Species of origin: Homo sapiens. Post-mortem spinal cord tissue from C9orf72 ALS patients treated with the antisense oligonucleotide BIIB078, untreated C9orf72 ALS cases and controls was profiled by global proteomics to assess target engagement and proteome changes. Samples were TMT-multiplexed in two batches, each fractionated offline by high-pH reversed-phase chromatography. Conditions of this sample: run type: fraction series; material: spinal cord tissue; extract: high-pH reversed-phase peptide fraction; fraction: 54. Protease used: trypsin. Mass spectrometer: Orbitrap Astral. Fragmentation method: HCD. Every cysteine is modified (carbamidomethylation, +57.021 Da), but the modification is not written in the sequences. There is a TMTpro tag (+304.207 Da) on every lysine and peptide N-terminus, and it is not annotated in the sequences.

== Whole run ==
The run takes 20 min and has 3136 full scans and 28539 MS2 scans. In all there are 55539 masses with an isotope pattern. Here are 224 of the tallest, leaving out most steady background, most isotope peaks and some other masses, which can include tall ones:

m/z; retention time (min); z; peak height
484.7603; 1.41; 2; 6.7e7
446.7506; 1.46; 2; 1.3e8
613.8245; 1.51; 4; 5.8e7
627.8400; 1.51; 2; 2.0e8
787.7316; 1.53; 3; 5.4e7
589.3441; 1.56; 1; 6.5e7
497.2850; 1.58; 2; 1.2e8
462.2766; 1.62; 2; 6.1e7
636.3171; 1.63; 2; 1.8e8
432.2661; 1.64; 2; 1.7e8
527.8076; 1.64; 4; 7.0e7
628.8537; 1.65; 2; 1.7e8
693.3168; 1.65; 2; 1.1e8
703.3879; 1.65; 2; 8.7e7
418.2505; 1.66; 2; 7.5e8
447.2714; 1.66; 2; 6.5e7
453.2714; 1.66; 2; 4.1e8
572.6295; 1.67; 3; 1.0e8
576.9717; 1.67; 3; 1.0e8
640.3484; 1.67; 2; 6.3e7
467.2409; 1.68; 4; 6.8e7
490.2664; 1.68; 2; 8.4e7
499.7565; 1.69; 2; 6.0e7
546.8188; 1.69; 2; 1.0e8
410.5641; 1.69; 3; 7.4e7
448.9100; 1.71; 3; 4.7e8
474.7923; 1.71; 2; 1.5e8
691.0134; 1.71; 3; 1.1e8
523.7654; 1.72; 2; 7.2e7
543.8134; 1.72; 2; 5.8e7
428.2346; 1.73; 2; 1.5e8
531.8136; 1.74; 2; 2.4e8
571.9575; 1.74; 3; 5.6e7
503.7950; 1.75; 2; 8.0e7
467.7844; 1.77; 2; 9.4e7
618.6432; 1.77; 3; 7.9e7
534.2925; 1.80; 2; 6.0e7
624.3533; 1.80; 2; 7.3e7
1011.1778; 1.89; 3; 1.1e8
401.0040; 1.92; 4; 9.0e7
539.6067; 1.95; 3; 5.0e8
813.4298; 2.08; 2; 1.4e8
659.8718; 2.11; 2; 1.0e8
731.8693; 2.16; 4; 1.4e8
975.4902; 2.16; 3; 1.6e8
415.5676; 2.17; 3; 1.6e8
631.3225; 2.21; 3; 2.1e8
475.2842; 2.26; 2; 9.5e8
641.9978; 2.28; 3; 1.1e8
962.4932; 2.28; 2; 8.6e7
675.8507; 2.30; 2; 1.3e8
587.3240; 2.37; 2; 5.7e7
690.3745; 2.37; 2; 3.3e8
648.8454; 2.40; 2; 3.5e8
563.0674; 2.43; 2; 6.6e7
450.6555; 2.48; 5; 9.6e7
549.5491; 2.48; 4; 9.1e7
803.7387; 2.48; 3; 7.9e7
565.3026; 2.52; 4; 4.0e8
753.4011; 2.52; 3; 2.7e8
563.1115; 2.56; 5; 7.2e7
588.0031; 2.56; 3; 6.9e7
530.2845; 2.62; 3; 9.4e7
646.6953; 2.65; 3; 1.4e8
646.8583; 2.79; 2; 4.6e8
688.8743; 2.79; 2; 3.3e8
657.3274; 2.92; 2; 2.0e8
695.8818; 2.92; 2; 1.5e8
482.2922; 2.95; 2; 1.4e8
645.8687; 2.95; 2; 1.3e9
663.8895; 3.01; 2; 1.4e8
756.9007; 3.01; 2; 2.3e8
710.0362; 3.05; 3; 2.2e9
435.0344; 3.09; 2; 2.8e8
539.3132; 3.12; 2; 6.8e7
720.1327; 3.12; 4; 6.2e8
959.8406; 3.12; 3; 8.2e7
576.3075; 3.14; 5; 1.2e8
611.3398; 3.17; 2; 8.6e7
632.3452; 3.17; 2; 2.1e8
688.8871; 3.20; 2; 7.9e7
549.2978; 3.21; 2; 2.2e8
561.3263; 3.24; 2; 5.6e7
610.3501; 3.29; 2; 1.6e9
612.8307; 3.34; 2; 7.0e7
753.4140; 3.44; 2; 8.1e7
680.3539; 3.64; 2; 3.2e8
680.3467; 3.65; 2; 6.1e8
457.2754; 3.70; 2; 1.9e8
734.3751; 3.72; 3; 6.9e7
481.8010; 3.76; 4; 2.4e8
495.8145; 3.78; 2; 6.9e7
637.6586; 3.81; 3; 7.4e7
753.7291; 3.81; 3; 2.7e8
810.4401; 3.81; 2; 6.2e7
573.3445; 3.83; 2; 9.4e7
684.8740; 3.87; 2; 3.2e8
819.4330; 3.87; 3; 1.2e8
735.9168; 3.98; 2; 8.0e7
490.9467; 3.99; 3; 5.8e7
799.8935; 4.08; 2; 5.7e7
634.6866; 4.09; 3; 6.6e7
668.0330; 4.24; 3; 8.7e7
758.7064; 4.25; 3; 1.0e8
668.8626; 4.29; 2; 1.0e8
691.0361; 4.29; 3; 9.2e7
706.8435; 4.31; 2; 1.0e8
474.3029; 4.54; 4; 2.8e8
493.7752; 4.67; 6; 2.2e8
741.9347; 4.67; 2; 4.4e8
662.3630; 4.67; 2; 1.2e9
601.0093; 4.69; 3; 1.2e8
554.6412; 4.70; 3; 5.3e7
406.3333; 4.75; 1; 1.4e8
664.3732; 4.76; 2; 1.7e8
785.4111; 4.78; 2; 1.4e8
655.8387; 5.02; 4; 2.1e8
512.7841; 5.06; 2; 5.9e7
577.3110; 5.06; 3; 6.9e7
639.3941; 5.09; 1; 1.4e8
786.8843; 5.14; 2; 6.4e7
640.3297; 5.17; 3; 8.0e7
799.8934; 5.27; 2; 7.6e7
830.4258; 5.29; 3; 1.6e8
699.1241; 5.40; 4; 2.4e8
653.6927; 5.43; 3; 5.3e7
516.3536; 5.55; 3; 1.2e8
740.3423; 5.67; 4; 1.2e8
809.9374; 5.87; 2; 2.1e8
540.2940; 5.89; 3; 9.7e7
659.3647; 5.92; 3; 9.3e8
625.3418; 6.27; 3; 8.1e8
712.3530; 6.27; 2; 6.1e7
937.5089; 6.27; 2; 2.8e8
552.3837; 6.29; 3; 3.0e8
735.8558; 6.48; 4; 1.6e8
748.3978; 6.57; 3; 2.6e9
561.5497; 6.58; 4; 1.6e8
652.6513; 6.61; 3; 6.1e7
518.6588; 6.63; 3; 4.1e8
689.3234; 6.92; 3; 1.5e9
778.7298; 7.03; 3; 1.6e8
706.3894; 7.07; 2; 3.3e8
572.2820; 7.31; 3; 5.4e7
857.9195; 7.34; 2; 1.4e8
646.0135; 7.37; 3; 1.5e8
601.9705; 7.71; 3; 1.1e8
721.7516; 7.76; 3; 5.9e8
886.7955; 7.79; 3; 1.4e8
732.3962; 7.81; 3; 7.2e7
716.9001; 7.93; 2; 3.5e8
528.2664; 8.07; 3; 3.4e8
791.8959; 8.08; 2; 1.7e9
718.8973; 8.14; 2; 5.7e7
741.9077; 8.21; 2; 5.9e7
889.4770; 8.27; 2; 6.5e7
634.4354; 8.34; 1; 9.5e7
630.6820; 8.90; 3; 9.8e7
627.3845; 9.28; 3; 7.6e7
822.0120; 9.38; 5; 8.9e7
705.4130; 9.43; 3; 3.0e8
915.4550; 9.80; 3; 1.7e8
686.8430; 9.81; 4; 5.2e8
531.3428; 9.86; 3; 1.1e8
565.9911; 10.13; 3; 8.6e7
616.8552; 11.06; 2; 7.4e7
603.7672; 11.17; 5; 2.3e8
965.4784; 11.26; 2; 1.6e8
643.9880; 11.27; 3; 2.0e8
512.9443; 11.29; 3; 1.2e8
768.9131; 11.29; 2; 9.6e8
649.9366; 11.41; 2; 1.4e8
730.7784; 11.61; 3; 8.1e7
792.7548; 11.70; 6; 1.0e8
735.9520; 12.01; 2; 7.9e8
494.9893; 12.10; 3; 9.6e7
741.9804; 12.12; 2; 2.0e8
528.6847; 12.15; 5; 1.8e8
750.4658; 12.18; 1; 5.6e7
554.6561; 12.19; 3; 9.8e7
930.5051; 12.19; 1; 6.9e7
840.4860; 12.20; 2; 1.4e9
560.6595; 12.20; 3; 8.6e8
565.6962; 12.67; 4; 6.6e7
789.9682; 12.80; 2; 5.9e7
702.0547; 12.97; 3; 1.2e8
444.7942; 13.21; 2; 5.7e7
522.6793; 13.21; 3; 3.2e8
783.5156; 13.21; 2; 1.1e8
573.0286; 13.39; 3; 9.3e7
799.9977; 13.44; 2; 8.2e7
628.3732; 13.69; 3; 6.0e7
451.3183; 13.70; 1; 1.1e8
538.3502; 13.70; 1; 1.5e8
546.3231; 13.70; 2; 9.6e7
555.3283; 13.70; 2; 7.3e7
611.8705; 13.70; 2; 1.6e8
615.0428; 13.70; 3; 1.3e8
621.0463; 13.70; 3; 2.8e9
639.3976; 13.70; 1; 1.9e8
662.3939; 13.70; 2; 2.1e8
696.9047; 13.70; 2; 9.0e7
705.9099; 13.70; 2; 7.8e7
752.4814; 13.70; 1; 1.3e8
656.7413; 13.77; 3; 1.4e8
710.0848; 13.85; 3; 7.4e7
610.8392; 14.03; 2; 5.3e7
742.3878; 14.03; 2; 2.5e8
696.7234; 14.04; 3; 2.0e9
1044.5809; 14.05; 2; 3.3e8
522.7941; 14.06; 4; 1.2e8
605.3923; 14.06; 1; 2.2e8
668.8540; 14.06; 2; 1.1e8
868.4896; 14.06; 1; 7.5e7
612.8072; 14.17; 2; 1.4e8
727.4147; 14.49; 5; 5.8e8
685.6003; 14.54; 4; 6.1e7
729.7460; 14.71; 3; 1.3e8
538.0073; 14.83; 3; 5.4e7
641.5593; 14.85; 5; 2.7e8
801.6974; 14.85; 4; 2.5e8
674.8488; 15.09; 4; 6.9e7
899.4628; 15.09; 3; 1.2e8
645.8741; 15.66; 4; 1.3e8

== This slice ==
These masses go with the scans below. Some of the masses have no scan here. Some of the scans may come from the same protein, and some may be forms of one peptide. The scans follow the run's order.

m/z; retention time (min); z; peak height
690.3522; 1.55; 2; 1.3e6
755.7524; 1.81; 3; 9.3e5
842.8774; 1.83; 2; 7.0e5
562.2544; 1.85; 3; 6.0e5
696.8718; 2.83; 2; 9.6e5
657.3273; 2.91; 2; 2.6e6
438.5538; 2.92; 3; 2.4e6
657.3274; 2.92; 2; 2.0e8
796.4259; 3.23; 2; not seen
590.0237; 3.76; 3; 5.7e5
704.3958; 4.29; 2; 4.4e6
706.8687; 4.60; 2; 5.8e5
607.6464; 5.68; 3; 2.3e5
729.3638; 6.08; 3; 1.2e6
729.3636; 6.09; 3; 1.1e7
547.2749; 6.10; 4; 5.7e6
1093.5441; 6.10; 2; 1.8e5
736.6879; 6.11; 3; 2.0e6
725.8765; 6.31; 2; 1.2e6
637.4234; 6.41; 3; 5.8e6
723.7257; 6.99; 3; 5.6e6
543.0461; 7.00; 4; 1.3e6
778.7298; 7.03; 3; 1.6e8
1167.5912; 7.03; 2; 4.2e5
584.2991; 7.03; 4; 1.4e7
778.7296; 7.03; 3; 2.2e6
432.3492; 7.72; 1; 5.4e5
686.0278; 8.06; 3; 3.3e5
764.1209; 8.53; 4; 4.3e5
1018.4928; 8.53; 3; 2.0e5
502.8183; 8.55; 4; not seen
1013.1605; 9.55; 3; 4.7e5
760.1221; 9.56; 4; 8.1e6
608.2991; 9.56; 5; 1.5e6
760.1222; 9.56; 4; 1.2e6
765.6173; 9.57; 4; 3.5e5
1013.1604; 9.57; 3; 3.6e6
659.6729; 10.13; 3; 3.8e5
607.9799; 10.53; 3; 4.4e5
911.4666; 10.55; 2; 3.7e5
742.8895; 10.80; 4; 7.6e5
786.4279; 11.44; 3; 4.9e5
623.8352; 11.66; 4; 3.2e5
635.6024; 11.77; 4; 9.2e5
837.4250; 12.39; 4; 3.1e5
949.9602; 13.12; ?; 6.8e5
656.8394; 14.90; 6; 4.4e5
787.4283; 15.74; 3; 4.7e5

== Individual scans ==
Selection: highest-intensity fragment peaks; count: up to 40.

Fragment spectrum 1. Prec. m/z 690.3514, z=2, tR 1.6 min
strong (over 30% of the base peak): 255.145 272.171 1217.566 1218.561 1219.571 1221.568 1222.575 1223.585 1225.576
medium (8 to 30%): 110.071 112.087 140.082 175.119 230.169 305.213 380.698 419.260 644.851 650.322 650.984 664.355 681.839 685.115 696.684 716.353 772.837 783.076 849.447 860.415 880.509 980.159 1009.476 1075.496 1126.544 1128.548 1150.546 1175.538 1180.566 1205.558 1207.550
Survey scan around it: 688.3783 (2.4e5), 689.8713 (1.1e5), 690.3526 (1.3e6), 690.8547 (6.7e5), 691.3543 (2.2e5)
Hits:
#1 NTGSNACVPR (almost certain)
Fragment matches:
| m/z | ion |
|---|---|
| 112.087 | imm R-NH3 |
| 175.119 | y1 |
| 255.145 | y2-NH3 |
| 272.171 | y2 |
| 419.260 | b1 |
| 664.355 | b4 |
| 681.839 | precursor-NH3²⁺ |
| 716.353 | y6 |
| 849.447 | b6 |
| 860.415 | y8 |
| 1009.476 | b7 |

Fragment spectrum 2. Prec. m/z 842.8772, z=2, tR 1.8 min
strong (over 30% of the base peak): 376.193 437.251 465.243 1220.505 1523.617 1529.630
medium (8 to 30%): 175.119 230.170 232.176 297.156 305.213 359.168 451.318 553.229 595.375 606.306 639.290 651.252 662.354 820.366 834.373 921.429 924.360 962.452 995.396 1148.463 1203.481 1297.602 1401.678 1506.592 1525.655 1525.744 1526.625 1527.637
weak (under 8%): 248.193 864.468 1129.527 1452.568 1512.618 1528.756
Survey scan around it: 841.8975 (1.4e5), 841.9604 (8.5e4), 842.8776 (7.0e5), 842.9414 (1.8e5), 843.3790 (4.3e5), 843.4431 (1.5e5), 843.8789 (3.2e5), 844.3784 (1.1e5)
Hits:
#1 CPQACICDNSR (almost certain)
Fragment matches:
| m/z | ion |
|---|---|
| 175.119 | y1 |
| 297.156 | internal-PQA |
| 305.213 | intact tag |
| 359.168 | y3-NH3 |
| 376.193 | y3 |
| 437.251 | a1 |
| 465.243 | b1 |
| 553.229 | y9-H2O²⁺ |
| 651.252 | y5 |
| 662.354 | a3 |
| 834.373 | precursor-NH3²⁺ |
| 921.429 | b5 |
| 924.360 | y7 |
| 995.396 | y8 |
| 1203.481 | y10-NH3 |
| 1220.505 | y10 |

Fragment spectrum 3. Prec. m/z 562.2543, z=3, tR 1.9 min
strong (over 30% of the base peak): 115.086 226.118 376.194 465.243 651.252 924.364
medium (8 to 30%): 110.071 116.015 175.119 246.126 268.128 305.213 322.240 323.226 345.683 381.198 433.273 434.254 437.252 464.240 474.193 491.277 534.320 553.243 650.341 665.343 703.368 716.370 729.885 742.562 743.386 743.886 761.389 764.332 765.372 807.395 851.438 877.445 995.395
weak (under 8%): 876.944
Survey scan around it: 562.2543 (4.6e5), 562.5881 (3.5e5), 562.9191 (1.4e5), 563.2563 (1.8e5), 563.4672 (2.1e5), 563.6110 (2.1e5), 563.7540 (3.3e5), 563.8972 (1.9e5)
Same neutral mass as scan 2, in a different charge state and at about the same time. The peaks in common include that scan's b1, y1, y3, y5, y7 and y8.
Hits:
#1 CPQACICDNSR (almost certain)
Fragment matches:
| m/z | ion |
|---|---|
| 175.119 | y1 |
| 226.118 | internal-PQ |
| 305.213 | intact tag |
| 376.194 | y3 |
| 437.252 | a1 |
| 465.243 | b1 |
| 474.193 | y4-NH3 |
| 651.252 | y5 |
| 743.386 | b4-H2O |
| 761.389 | b4 |
| 764.332 | y6 |
| 924.364 | y7 |
| 995.395 | y8 |

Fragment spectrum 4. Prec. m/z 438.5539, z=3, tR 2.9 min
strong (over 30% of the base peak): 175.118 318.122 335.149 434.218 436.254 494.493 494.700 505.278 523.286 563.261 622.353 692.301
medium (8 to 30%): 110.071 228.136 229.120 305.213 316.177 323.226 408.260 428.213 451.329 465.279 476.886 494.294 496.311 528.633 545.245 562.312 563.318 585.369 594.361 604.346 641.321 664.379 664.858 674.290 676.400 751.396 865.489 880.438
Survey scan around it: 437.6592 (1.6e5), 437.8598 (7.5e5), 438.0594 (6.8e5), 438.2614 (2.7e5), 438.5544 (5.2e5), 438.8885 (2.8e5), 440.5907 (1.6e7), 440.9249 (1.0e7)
Hits:
#1 MSVEEVCR (almost certain)
Fragment matches:
| m/z | ion |
|---|---|
| 175.118 | y1 |
| 305.213 | intact tag |
| 318.122 | y2-NH3 |
| 335.149 | y2 |
| 408.260 | a1 |
| 434.218 | y3 |
| 436.254 | b1 |
| 505.278 | b2-H2O |
| 523.286 | b2 |
| 545.245 | y4-H2O |
| 563.261 | y4 |
| 594.361 | a3 |
| 604.346 | b3-H2O |
| 622.353 | b3 |
| 674.290 | y5-H2O |
| 692.301 | y5 |
| 751.396 | b4 |
| 880.438 | b5 |

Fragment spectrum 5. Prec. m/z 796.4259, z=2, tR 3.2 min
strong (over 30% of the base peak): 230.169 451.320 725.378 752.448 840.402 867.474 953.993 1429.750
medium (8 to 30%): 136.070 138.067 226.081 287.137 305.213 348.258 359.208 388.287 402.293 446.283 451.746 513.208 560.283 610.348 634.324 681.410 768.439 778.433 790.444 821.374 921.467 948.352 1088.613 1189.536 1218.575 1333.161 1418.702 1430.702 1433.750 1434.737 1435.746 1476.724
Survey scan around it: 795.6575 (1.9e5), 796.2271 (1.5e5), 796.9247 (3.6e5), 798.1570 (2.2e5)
Hits:
#1 GTFDN[+0.9840]AETK (almost certain)
Fragment matches:
| m/z | ion |
|---|---|
| 305.213 | intact tag |
| 451.320 | y1 |
| 610.348 | b3 |
| 681.410 | y3 |
| 725.378 | b4 |
| 752.448 | y4 |
| 840.402 | b5 |
| 867.474 | y5 |

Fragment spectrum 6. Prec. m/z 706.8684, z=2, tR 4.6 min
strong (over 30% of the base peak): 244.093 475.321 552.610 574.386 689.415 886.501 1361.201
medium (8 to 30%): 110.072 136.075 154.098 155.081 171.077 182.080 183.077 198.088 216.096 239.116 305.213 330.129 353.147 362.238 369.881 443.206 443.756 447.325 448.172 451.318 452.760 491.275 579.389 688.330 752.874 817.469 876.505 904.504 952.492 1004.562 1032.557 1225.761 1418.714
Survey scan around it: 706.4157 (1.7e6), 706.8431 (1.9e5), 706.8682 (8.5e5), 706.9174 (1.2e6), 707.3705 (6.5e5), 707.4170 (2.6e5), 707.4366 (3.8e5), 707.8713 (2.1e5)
Hits:
#1 GIVDQSQQAY (almost certain)
Fragment matches:
| m/z | ion |
|---|---|
| 136.075 | imm Y |
| 182.080 | y1 |
| 198.088 | internal-QS-H2O |
| 216.096 | internal-QS |
| 244.093 | internal-DQ |
| 305.213 | intact tag |
| 362.238 | b1 |
| 447.325 | a2 |
| 475.321 | b2 |
| 574.386 | b3 |
| 689.415 | b4 |
| 817.469 | b5 |
| 876.505 | a6 |
| 886.501 | b6-H2O |
| 904.504 | b6 |
| 1004.562 | a7 |
| 1032.557 | b7 |

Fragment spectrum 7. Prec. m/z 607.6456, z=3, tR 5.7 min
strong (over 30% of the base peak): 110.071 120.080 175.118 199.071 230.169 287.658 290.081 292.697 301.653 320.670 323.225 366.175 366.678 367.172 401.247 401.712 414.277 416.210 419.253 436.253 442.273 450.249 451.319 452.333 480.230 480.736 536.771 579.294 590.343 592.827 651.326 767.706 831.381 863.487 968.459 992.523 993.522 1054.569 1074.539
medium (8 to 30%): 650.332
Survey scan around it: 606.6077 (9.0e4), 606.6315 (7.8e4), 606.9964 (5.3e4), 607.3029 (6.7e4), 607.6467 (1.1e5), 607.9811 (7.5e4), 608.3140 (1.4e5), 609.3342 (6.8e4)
Hits:
#1 HCEVELVAEGAFR (almost certain)
Fragment matches:
| m/z | ion |
|---|---|
| 110.071 | imm H |
| 120.080 | imm F |
| 175.118 | y1 |
| 301.653 | b2²⁺ |
| 366.175 | b3²⁺ |
| 414.277 | a1 |
| 442.273 | b1 |
| 450.249 | y4 |
| 480.230 | b5²⁺ |
| 536.771 | b6²⁺ |
| 579.294 | y5 |
| 650.332 | y6 |

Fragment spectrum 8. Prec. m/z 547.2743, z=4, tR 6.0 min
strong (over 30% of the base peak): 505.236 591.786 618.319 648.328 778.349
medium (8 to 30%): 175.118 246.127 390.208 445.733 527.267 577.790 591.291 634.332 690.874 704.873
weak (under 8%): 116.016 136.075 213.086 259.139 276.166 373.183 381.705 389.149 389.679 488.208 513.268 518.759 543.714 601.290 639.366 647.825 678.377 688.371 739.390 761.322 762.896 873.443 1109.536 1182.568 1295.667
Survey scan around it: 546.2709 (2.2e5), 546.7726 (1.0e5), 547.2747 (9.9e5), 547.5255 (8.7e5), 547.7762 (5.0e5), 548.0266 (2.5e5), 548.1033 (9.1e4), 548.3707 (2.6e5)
Hits:
#1 ADRDQYELLCLDNTR (almost certain)
Fragment matches:
| m/z | ion |
|---|---|
| 136.075 | imm Y |
| 175.118 | y1 |
| 259.139 | y2-NH3 |
| 276.166 | y2 |
| 373.183 | y3-NH3 |
| 381.705 | b4²⁺ |
| 389.149 | internal-CLD |
| 389.679 | y6²⁺ |
| 390.208 | y3 |
| 445.733 | b5²⁺ |
| 488.208 | y4-NH3 |
| 505.236 | y4 |
| 518.759 | b6-NH3²⁺ |
| 527.267 | b6²⁺ |
| 591.786 | b7²⁺ |
| 601.290 | y5-NH3 |
| 618.319 | y5 |
| 648.328 | b8²⁺ |
| 704.873 | b9²⁺ |
| 761.322 | y6-NH3 |
| 778.349 | y6 |
| 873.443 | b5-NH3 |
| 1182.568 | b7 |

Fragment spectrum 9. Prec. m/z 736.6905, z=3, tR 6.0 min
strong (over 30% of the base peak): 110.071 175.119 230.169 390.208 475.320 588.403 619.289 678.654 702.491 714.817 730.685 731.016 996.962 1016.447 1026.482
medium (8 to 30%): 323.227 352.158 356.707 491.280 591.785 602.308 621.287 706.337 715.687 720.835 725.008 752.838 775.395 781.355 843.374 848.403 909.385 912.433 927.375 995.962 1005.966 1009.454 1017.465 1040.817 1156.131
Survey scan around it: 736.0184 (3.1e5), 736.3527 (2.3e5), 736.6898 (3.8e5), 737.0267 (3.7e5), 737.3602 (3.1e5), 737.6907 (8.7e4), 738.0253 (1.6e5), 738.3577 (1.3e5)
Hits: unidentified

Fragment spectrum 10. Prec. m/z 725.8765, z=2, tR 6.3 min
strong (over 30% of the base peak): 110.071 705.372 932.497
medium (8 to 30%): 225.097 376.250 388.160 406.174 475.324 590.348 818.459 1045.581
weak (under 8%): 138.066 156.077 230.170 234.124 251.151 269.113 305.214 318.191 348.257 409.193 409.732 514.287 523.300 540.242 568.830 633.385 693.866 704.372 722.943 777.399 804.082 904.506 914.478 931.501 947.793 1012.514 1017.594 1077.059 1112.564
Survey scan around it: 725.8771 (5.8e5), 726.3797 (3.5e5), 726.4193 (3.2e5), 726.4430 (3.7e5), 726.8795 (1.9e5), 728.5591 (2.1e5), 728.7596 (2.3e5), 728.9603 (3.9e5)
Hits:
#1 AVDDLNLHSY (almost certain)
Fragment matches:
| m/z | ion |
|---|---|
| 110.071 | imm H |
| 225.097 | internal-HS |
| 251.151 | internal-LH |
| 269.113 | y2 |
| 305.214 | intact tag |
| 348.257 | a1 |
| 376.250 | b1 |
| 388.160 | y3-H2O |
| 406.174 | y3 |
| 475.324 | b2 |
| 590.348 | b3 |
| 705.372 | b4 |
| 818.459 | b5 |
| 904.506 | a6 |
| 932.497 | b6 |
| 1017.594 | a7 |
| 1045.581 | b7 |

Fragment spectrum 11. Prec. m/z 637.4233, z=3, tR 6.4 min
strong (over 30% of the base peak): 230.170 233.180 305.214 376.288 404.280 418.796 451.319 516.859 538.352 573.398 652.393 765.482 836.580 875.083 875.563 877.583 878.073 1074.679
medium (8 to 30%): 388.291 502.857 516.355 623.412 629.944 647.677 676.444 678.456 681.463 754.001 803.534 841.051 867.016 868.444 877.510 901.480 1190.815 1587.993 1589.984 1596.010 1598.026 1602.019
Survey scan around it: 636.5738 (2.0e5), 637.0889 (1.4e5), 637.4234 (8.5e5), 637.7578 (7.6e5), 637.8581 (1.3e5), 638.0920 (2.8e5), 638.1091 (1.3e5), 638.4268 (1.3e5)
Hits:
#1 VKPVLLNSK (almost certain)
Fragment matches:
| m/z | ion |
|---|---|
| 305.214 | intact tag |
| 376.288 | a1 |
| 404.280 | b1 |
| 418.796 | b2²⁺ |
| 451.319 | y1 |
| 516.859 | b4²⁺ |
| 538.352 | y2 |
| 573.398 | b5²⁺ |
| 629.944 | b6²⁺ |
| 652.393 | y3 |
| 678.456 | b7-NH3²⁺ |
| 754.001 | y8²⁺ |
| 765.482 | y4 |
| 836.580 | b2 |
| 1074.679 | y7 |

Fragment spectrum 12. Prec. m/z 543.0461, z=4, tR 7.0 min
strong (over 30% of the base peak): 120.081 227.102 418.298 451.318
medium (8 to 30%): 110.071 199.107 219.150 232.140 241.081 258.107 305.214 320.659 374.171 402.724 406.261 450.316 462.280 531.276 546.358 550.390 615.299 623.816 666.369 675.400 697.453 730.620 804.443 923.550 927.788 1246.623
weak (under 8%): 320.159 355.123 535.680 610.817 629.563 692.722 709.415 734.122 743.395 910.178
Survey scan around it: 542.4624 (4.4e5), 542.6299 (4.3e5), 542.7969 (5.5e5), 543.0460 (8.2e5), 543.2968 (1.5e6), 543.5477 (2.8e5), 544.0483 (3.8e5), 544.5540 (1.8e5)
Hits:
#1 LQEEQENAPEFVK (almost certain)
Fragment matches:
| m/z | ion |
|---|---|
| 120.081 | imm F |
| 199.107 | internal-PE-CO |
| 227.102 | internal-PE |
| 258.107 | internal-QE |
| 305.214 | intact tag |
| 374.171 | internal-PEF |
| 418.298 | b1 |
| 451.318 | y1 |
| 462.280 | y5²⁺ |
| 546.358 | b2 |
| 550.390 | y2 |
| 675.400 | b3 |
| 697.453 | y3 |
| 804.443 | b4 |
| 923.550 | y5 |
| 1246.623 | b8 |

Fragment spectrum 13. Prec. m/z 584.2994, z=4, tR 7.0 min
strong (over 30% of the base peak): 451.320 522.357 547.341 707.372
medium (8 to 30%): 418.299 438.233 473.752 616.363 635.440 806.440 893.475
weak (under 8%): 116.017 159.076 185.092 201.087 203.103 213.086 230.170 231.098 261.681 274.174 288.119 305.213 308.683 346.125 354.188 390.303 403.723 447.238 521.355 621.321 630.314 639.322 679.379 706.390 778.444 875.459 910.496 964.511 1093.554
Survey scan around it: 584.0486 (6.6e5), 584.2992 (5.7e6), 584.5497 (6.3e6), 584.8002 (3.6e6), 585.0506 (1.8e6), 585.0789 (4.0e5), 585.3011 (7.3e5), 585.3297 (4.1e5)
Hits:
#1 IECVSAETTEDCIAK (almost certain)
Fragment matches:
| m/z | ion |
|---|---|
| 159.076 | internal-SA |
| 185.092 | internal-TT-H2O |
| 201.087 | internal-AE |
| 203.103 | internal-TT |
| 213.086 | internal-ET-H2O |
| 231.098 | internal-ET |
| 261.681 | y2²⁺ |
| 288.119 | internal-SAE |
| 305.213 | intact tag |
| 346.125 | internal-TED |
| 390.303 | a1 |
| 418.299 | b1 |
| 447.238 | y5-NH3²⁺ |
| 451.320 | y1 |
| 522.357 | y2 |
| 547.341 | b2 |
| 621.321 | y8²⁺ |
| 635.440 | y3 |
| 679.379 | a3 |
| 707.372 | b3 |
| 778.444 | y4-NH3 |
| 806.440 | b4 |
| 875.459 | b5-H2O |
| 893.475 | b5 |
| 910.496 | y5 |
| 964.511 | b6 |
| 1093.554 | b7 |

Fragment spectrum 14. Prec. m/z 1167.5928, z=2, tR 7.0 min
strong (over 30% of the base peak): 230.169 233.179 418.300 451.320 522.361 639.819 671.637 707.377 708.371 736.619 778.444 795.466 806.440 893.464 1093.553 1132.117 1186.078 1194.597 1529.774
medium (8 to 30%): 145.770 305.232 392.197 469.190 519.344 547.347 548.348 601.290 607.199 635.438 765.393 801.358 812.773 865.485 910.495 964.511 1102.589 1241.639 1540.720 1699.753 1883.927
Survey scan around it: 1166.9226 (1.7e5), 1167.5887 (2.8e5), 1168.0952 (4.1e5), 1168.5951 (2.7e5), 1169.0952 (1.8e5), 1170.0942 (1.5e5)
The same neutral mass as scan 13, at another charge and at about the same time. Recurring here: that scan's b4, b5, b6, b7, y1, y2, y3 and y5.
Hits:
#1 IECVSAETTEDCIAK (almost certain)
Fragment matches:
| m/z | ion |
|---|---|
| 418.300 | b1 |
| 451.320 | y1 |
| 519.344 | a2 |
| 522.361 | y2 |
| 547.347 | b2 |
| 635.438 | y3 |
| 707.377 | b3 |
| 778.444 | y4-NH3 |
| 795.466 | y4 |
| 806.440 | b4 |
| 893.464 | b5 |
| 910.495 | y5 |
| 964.511 | b6 |
| 1093.553 | b7 |
| 1194.597 | b8 |
| 1241.639 | y8 |
| 1699.753 | b12 |

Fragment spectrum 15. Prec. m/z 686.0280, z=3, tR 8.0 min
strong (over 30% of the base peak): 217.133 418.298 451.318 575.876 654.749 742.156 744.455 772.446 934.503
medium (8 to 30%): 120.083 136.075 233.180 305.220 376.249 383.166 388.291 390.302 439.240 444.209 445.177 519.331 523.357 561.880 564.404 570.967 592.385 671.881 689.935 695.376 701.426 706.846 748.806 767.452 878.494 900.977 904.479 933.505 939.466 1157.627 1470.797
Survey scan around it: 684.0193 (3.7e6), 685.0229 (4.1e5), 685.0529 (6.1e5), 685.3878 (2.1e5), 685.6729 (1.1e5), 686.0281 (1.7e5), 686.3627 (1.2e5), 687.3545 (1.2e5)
Hits:
#1 IPEGAPFTEDDEK (more likely than not)
Fragment matches:
| m/z | ion |
|---|---|
| 120.083 | imm F |
| 390.302 | a1 |
| 418.298 | b1 |
| 451.318 | y1 |
| 695.376 | y3 |
| 701.426 | b4 |
| 706.846 | y10²⁺ |
| 744.455 | a5 |
| 772.446 | b5 |
| 939.466 | y5 |

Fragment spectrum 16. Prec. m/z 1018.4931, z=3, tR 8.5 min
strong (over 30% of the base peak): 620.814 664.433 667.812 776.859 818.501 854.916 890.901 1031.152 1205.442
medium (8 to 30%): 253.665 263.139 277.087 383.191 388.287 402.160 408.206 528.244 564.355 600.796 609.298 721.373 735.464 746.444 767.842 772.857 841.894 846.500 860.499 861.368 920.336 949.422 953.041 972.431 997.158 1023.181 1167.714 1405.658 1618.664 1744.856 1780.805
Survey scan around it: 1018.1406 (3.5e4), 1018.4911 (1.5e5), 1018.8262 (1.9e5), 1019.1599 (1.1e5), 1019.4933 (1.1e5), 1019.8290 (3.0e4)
Hits:
#1 LRGDDEEGECSIDYVEM[+15.9949]AVNK (highly likely)
Fragment matches:
| m/z | ion |
|---|---|
| 664.433 | y3 |
| 735.464 | y4 |
| 746.444 | b4 |
| 767.842 | b11-H2O²⁺ |
| 776.859 | b11²⁺ |
| 818.501 | y5-CH4SO |
| 890.901 | b13²⁺ |
| 972.431 | b14²⁺ |
| 997.158 | precursor-CH4SO³⁺ |
| 1780.805 | b13 |

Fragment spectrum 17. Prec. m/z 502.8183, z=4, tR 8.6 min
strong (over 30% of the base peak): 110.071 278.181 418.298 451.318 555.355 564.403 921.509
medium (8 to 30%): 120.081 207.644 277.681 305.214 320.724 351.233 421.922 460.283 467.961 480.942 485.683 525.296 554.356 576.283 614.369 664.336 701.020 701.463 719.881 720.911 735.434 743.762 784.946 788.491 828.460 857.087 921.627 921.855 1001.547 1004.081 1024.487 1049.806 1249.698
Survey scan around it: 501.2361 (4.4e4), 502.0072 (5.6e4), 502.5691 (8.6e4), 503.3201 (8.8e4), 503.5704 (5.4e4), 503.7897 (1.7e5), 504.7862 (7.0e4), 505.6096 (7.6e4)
Hits:
#1 LHLIPQTLSHLK (almost certain)
Fragment matches:
| m/z | ion |
|---|---|
| 110.071 | imm H |
| 278.181 | b2²⁺ |
| 305.214 | intact tag |
| 351.233 | y3²⁺ |
| 418.298 | b1 |
| 451.318 | y1 |
| 555.355 | b2 |
| 564.403 | y2 |
| 614.369 | y8²⁺ |
| 664.336 | internal-PQTLSH |
| 701.463 | y3 |
| 788.491 | y4 |

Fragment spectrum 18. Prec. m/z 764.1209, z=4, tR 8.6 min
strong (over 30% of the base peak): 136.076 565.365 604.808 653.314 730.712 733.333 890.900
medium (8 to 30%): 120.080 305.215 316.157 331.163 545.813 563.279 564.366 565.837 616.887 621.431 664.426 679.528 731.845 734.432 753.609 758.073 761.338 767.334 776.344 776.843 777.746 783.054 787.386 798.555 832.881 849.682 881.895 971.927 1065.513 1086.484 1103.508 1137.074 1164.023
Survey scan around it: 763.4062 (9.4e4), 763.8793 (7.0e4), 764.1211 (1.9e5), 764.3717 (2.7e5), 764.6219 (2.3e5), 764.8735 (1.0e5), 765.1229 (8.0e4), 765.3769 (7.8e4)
The same neutral mass as scan 16, in a different charge state and at about the same time. Recurring here: scan 16's b11²⁺, b13²⁺ and y3.
Hits:
#1 LRGDDEEGECSIDYVEM[+15.9949]AVNK (highly likely)
Fragment matches:
| m/z | ion |
|---|---|
| 136.076 | imm Y |
| 305.215 | intact tag |
| 565.365 | y2 |
| 653.314 | b9²⁺ |
| 664.426 | y3 |
| 733.333 | b10²⁺ |
| 776.843 | b11²⁺ |
| 881.895 | b13-H2O²⁺ |
| 890.900 | b13²⁺ |
| 1086.484 | b16²⁺ |

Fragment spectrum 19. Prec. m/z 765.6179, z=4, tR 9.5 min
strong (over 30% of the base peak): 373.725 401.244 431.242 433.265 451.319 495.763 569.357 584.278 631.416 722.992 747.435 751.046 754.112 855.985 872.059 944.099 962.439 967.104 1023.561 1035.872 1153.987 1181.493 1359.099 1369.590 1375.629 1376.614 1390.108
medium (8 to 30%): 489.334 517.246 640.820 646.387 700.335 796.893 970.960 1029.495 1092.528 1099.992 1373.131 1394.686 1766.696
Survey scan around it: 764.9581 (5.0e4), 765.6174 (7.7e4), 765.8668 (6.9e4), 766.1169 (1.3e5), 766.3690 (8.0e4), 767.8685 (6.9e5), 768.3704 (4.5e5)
Hits:
#1 LRGDDEEGECSIDYVEMAVNK + a sodium ion in place of a proton (+21.982 Da) (site open) (about even)
Fragment matches:
| m/z | ion |
|---|---|
| 373.725 | b4²⁺ |
| 431.242 | b5²⁺ |
| 451.319 | y1 |
| 495.763 | b6²⁺ |
| 631.416 | b3 |
| 962.439 | y14-NH3²⁺ |
| 970.960 | y14²⁺ |
| 1099.992 | y16²⁺ |
| 1153.987 | b17-H2O²⁺ |
| 1394.686 | y9 |

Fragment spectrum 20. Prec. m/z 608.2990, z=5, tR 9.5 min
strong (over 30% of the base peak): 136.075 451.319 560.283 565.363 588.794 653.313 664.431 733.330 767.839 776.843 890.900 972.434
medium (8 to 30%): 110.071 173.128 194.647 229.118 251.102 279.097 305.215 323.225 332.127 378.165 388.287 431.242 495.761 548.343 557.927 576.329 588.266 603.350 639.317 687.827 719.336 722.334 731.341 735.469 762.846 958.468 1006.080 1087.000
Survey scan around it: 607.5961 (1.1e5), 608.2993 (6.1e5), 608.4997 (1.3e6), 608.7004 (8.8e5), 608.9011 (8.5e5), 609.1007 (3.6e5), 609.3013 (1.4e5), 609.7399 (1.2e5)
Compared with scan 18, this peptide measures about 16.00 Da lighter. Recurring here: scan 18's b9²⁺, b10²⁺, b11²⁺, b13²⁺, y2 and y3.
Hits:
#1 LRGDDEEGECSIDYVEMAVNK (almost certain)
Fragment matches:
| m/z | ion |
|---|---|
| 136.075 | imm Y |
| 229.118 | internal-ID |
| 251.102 | internal-DY-CO |
| 279.097 | internal-DY |
| 305.215 | intact tag |
| 332.127 | internal-EMA |
| 378.165 | internal-DYV |
| 431.242 | b5²⁺ |
| 451.319 | y1 |
| 495.761 | b6²⁺ |
| 560.283 | b7²⁺ |
| 565.363 | y2 |
| 588.794 | b8²⁺ |
| 653.313 | b9²⁺ |
| 664.431 | y3 |
| 733.330 | b10²⁺ |
| 735.469 | y4 |
| 767.839 | b11-H2O²⁺ |
| 776.843 | b11²⁺ |
| 890.900 | b13²⁺ |
| 972.434 | b14²⁺ |

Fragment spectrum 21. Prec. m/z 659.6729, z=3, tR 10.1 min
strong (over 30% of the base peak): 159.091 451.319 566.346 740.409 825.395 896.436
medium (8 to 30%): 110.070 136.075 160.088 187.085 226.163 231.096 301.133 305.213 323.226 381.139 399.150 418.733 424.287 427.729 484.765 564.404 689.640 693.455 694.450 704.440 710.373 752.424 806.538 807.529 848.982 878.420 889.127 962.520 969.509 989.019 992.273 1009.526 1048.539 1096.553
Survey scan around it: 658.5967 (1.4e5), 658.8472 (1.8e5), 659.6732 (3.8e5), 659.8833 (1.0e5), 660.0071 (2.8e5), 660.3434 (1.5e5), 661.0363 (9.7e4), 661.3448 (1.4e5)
Hits:
#1 FEEDALSWEDK (almost certain)
Fragment matches:
| m/z | ion |
|---|---|
| 159.091 | imm W |
| 226.163 | y1²⁺ |
| 305.213 | intact tag |
| 424.287 | a1 |
| 451.319 | y1 |
| 566.346 | y2 |
| 710.373 | b3 |
| 825.395 | b4 |
| 878.420 | b5-H2O |
| 896.436 | b5 |
| 1009.526 | b6 |
| 1096.553 | b7 |

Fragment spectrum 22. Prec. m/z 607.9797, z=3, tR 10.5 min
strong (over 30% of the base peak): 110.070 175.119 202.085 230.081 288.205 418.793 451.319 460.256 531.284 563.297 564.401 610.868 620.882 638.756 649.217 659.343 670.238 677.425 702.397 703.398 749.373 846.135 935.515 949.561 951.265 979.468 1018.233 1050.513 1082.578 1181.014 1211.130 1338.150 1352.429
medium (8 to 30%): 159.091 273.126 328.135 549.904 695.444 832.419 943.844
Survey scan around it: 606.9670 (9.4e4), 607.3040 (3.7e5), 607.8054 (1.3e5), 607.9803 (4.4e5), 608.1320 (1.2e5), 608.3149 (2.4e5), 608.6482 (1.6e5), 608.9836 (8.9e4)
Hits:
#1 EEWTEAIQAVADR (almost certain)
Fragment matches:
| m/z | ion |
|---|---|
| 159.091 | imm W |
| 175.119 | y1 |
| 460.256 | y4 |
| 531.284 | y5 |
| 563.297 | b2 |
| 659.343 | y6 |
| 749.373 | b3 |
| 832.419 | b4-H2O |
| 979.468 | b5 |
| 1050.513 | b6 |

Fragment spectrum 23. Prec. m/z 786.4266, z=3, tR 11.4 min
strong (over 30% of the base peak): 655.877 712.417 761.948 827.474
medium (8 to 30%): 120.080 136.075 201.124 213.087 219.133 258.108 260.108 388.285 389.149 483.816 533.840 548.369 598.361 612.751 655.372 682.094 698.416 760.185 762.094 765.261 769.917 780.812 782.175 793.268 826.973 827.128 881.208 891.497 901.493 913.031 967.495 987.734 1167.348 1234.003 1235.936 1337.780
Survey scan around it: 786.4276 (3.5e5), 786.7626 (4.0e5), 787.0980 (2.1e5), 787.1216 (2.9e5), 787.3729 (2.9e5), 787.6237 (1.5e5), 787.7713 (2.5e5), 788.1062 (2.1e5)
Hits:
#1 KVEETDIVMQEVETV (almost certain)
Fragment matches:
| m/z | ion |
|---|---|
| 201.124 | y2-H2O |
| 219.133 | y2 |
| 258.108 | internal-QE |
| 260.108 | internal-MQ |
| 389.149 | internal-MQE |
| 598.361 | b5²⁺ |
| 655.877 | b6²⁺ |
| 712.417 | b7²⁺ |
| 761.948 | b8²⁺ |
| 827.474 | b9²⁺ |
| 891.497 | b10²⁺ |

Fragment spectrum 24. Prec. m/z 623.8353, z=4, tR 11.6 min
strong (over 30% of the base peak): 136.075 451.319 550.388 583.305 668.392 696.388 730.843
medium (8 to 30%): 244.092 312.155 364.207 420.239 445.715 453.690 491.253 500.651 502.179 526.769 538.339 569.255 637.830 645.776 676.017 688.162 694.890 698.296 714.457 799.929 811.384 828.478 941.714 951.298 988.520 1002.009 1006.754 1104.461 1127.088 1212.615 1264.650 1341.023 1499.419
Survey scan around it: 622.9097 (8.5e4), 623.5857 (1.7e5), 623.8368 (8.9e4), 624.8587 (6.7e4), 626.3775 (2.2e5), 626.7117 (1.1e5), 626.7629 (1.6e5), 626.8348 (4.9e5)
Hits:
#1 DYIPVDQ[+0.9840]EELRDYVK isolated at M+1 (more likely than not)
#2 DYIPVDQEELRDYVK isolated at M+2 (less likely)
Fragment matches, assuming the first:
| m/z | ion |
|---|---|
| 136.075 | imm Y |
| 312.155 | internal-PVD |
| 420.239 | b1 |
| 451.319 | y1 |
| 550.388 | y2 |
| 583.305 | b2 |
| 668.392 | a3 |
| 696.388 | b3 |
| 828.478 | y4 |

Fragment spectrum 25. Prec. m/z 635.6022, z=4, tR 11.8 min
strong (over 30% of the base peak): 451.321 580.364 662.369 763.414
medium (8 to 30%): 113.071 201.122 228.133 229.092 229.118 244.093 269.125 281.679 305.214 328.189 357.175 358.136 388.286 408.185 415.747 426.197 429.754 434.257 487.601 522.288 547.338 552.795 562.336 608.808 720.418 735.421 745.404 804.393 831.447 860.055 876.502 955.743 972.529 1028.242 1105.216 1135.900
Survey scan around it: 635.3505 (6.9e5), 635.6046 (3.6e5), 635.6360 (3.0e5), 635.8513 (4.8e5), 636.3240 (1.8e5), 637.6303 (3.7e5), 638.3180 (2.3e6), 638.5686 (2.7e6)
Hits:
#1 ELDTLNNEIVDLQ[+0.9840]REK isolated at M+1 (about even)
#2 ELDTLNN[+0.9840]EIVDLQREK isolated at M+1 (less likely)
#3 ELDTLN[+0.9840]NEIVDLQREK isolated at M+1 (less likely)
Fragment matches, assuming the first:
| m/z | ion |
|---|---|
| 201.122 | internal-LD-CO |
| 228.133 | internal-LN |
| 229.092 | internal-NN |
| 229.118 | internal-LD |
| 244.093 | internal-NE |
| 281.679 | y2-H2O²⁺ |
| 305.214 | intact tag |
| 328.189 | internal-IVD |
| 357.175 | internal-NEI |
| 358.136 | internal-NNE |
| 434.257 | b1 |
| 451.321 | y1 |
| 547.338 | b2 |
| 580.364 | y2 |
| 662.369 | b3 |
| 735.421 | a4 |
| 745.404 | b4-H2O |
| 763.414 | b4 |
| 876.502 | b5 |
| 972.529 | b6-H2O |

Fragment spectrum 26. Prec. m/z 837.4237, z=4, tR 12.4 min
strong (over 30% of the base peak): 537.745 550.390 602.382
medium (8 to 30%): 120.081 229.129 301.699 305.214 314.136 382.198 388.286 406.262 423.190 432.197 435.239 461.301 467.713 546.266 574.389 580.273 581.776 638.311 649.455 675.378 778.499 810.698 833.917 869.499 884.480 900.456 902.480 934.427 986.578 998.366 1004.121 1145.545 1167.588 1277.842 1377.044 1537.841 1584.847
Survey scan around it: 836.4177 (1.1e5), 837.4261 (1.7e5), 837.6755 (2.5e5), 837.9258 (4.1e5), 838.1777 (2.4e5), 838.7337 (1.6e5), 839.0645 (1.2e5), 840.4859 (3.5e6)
Hits:
#1 TPVPSTVQANTFEFADAEEDDEVKV (highly likely)
Fragment matches:
| m/z | ion |
|---|---|
| 120.081 | imm F |
| 305.214 | intact tag |
| 406.262 | b1 |
| 550.390 | y2 |
| 574.389 | a3 |
| 602.382 | b3 |
| 649.455 | y3 |
| 778.499 | y4 |
| 869.499 | b6-H2O |
| 986.578 | b7 |

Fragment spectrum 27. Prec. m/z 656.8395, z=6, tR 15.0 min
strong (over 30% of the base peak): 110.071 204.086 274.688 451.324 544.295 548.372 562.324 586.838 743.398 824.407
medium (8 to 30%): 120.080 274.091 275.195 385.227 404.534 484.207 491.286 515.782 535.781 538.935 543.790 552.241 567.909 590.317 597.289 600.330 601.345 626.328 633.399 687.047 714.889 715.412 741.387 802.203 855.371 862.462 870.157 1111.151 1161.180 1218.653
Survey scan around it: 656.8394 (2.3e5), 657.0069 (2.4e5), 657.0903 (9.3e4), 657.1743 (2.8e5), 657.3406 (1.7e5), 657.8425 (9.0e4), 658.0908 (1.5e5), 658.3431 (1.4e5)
Hits:
#1 GEAVDEGEIAENLPEQEILIQSVCETMVPK (about even)
Fragment matches:
| m/z | ion |
|---|---|
| 274.688 | y2²⁺ |
| 451.324 | y1 |
| 484.207 | internal-PEQE |
| 491.286 | b2 |
| 544.295 | b3-H2O |
| 548.372 | y2 |
| 562.324 | b3 |
| 597.289 | internal-PEQEI |

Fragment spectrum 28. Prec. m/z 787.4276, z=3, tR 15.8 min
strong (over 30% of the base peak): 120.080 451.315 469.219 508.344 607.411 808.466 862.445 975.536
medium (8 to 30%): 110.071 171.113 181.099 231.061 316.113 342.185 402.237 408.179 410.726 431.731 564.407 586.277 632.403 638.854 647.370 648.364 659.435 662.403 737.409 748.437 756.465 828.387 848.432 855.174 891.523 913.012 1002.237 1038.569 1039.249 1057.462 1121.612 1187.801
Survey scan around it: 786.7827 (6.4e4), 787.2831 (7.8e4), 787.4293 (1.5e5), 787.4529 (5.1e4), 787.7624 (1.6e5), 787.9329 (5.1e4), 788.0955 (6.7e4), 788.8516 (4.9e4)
Hits:
#1 DLVDDIFTVTEDEIK (almost certain)
Fragment matches:
| m/z | ion |
|---|---|
| 120.080 | imm F |
| 451.315 | y1 |
| 564.407 | y2 |
| 632.403 | b3 |
| 808.466 | y4 |
| 862.445 | b5 |
| 975.536 | b6 |
| 1038.569 | y6 |

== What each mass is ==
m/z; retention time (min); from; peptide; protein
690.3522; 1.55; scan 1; NTGSNACVPR; SORL1
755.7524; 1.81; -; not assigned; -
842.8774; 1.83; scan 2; CPQACICDNSR; CHADL
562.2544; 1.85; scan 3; CPQACICDNSR; CHADL
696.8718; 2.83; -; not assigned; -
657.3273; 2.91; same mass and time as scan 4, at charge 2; MSVEEVCR; ATP1A3
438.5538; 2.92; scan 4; MSVEEVCR; ATP1A3
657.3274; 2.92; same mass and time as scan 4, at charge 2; MSVEEVCR; ATP1A3
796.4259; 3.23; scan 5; GTFDN[+0.9840]AETK; DYNC1H1
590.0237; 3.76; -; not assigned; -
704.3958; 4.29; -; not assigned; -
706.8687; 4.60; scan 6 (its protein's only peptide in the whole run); GIVDQSQQAY; YWHAZ (rests on one peptide)
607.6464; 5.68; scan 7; HCEVELVAEGAFR; CHADL
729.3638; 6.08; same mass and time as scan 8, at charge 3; ADRDQYELLCLDNTR; TF
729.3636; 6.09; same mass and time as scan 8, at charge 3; ADRDQYELLCLDNTR; TF
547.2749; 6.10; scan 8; ADRDQYELLCLDNTR; TF
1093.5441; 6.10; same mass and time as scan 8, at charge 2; ADRDQYELLCLDNTR; TF
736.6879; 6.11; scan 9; not assigned; -
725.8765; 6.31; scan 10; AVDDLNLHSY; DYNC1H1
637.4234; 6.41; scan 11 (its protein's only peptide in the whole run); VKPVLLNSK; EPS15 (rests on one peptide)
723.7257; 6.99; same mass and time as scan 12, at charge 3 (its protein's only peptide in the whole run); LQEEQENAPEFVK; FAM107B (rests on one peptide)
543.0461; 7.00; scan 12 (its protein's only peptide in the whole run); LQEEQENAPEFVK; FAM107B (rests on one peptide)
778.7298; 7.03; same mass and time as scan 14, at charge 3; IECVSAETTEDCIAK; TF
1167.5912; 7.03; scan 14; IECVSAETTEDCIAK; TF
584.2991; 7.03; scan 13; IECVSAETTEDCIAK; TF
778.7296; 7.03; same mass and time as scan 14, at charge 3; IECVSAETTEDCIAK; TF
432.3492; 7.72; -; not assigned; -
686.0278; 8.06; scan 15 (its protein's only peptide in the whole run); IPEGAPFTEDDEK (uncertain); PDE11A, if the peptide is right (rests on one peptide)
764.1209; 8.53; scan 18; LRGDDEEGECSIDYVEM[+15.9949]AVNK; ALDH1L1
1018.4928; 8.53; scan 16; LRGDDEEGECSIDYVEM[+15.9949]AVNK; ALDH1L1
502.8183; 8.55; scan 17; LHLIPQTLSHLK; DYNC1H1
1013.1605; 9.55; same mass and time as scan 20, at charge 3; LRGDDEEGECSIDYVEMAVNK; ALDH1L1
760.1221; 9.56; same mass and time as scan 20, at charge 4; LRGDDEEGECSIDYVEMAVNK; ALDH1L1
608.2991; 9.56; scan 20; LRGDDEEGECSIDYVEMAVNK; ALDH1L1
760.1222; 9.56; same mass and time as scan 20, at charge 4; LRGDDEEGECSIDYVEMAVNK; ALDH1L1
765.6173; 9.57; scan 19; LRGDDEEGECSIDYVEMAVNK and a sodium ion in place of a proton (+21.982 Da), position not fixed by the fragments (only a guess); ALDH1L1, if the peptide is right
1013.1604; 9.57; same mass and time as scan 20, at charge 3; LRGDDEEGECSIDYVEMAVNK; ALDH1L1
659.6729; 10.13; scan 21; FEEDALSWEDK; DYNC1H1
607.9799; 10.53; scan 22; EEWTEAIQAVADR; AKT3
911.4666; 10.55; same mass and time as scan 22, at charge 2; EEWTEAIQAVADR; AKT3
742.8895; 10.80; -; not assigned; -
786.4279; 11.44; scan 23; KVEETDIVMQEVETV; DYNC1H1
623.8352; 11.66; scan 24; DYIPVDQ[+0.9840]EELRDYVK isolated at M+1 (uncertain); DYNC1H1
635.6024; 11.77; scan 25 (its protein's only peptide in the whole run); ELDTLNNEIVDLQ[+0.9840]REK isolated at M+1 (only a guess); EPS15, if the peptide is right (rests on one peptide)
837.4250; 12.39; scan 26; TPVPSTVQANTFEFADAEEDDEVKV; CDC42EP1
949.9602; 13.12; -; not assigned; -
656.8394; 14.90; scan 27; GEAVDEGEIAENLPEQEILIQSVCETMVPK (uncertain); DYNC1H1, if the peptide is right
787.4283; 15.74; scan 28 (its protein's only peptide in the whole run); DLVDDIFTVTEDEIK; SRR (rests on one peptide)

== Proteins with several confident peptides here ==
- Scans 2, 3 and 7: 2 peptides of Chondroadherin-like protein (CHADL, Q6NUI6). These scans cover residues 33-43 and 95-107 of its 762 residues.
- Scans 5, 10, 17, 21, 23 and 24: 6 peptides of Cytoplasmic dynein 1 heavy chain 1 (DYNC1H1, Q14204). These scans cover residues 884-893, 1091-1099, 1516-1526, 2880-2894, 3783-3797 and 4388-4399 of its 4646 residues. Scan 27 may belong here too.
- Scans 8, 13 and 14: 2 peptides of Serotransferrin (TF, P02787). These scans cover residues 237-251 and 385-399 of its 698 residues.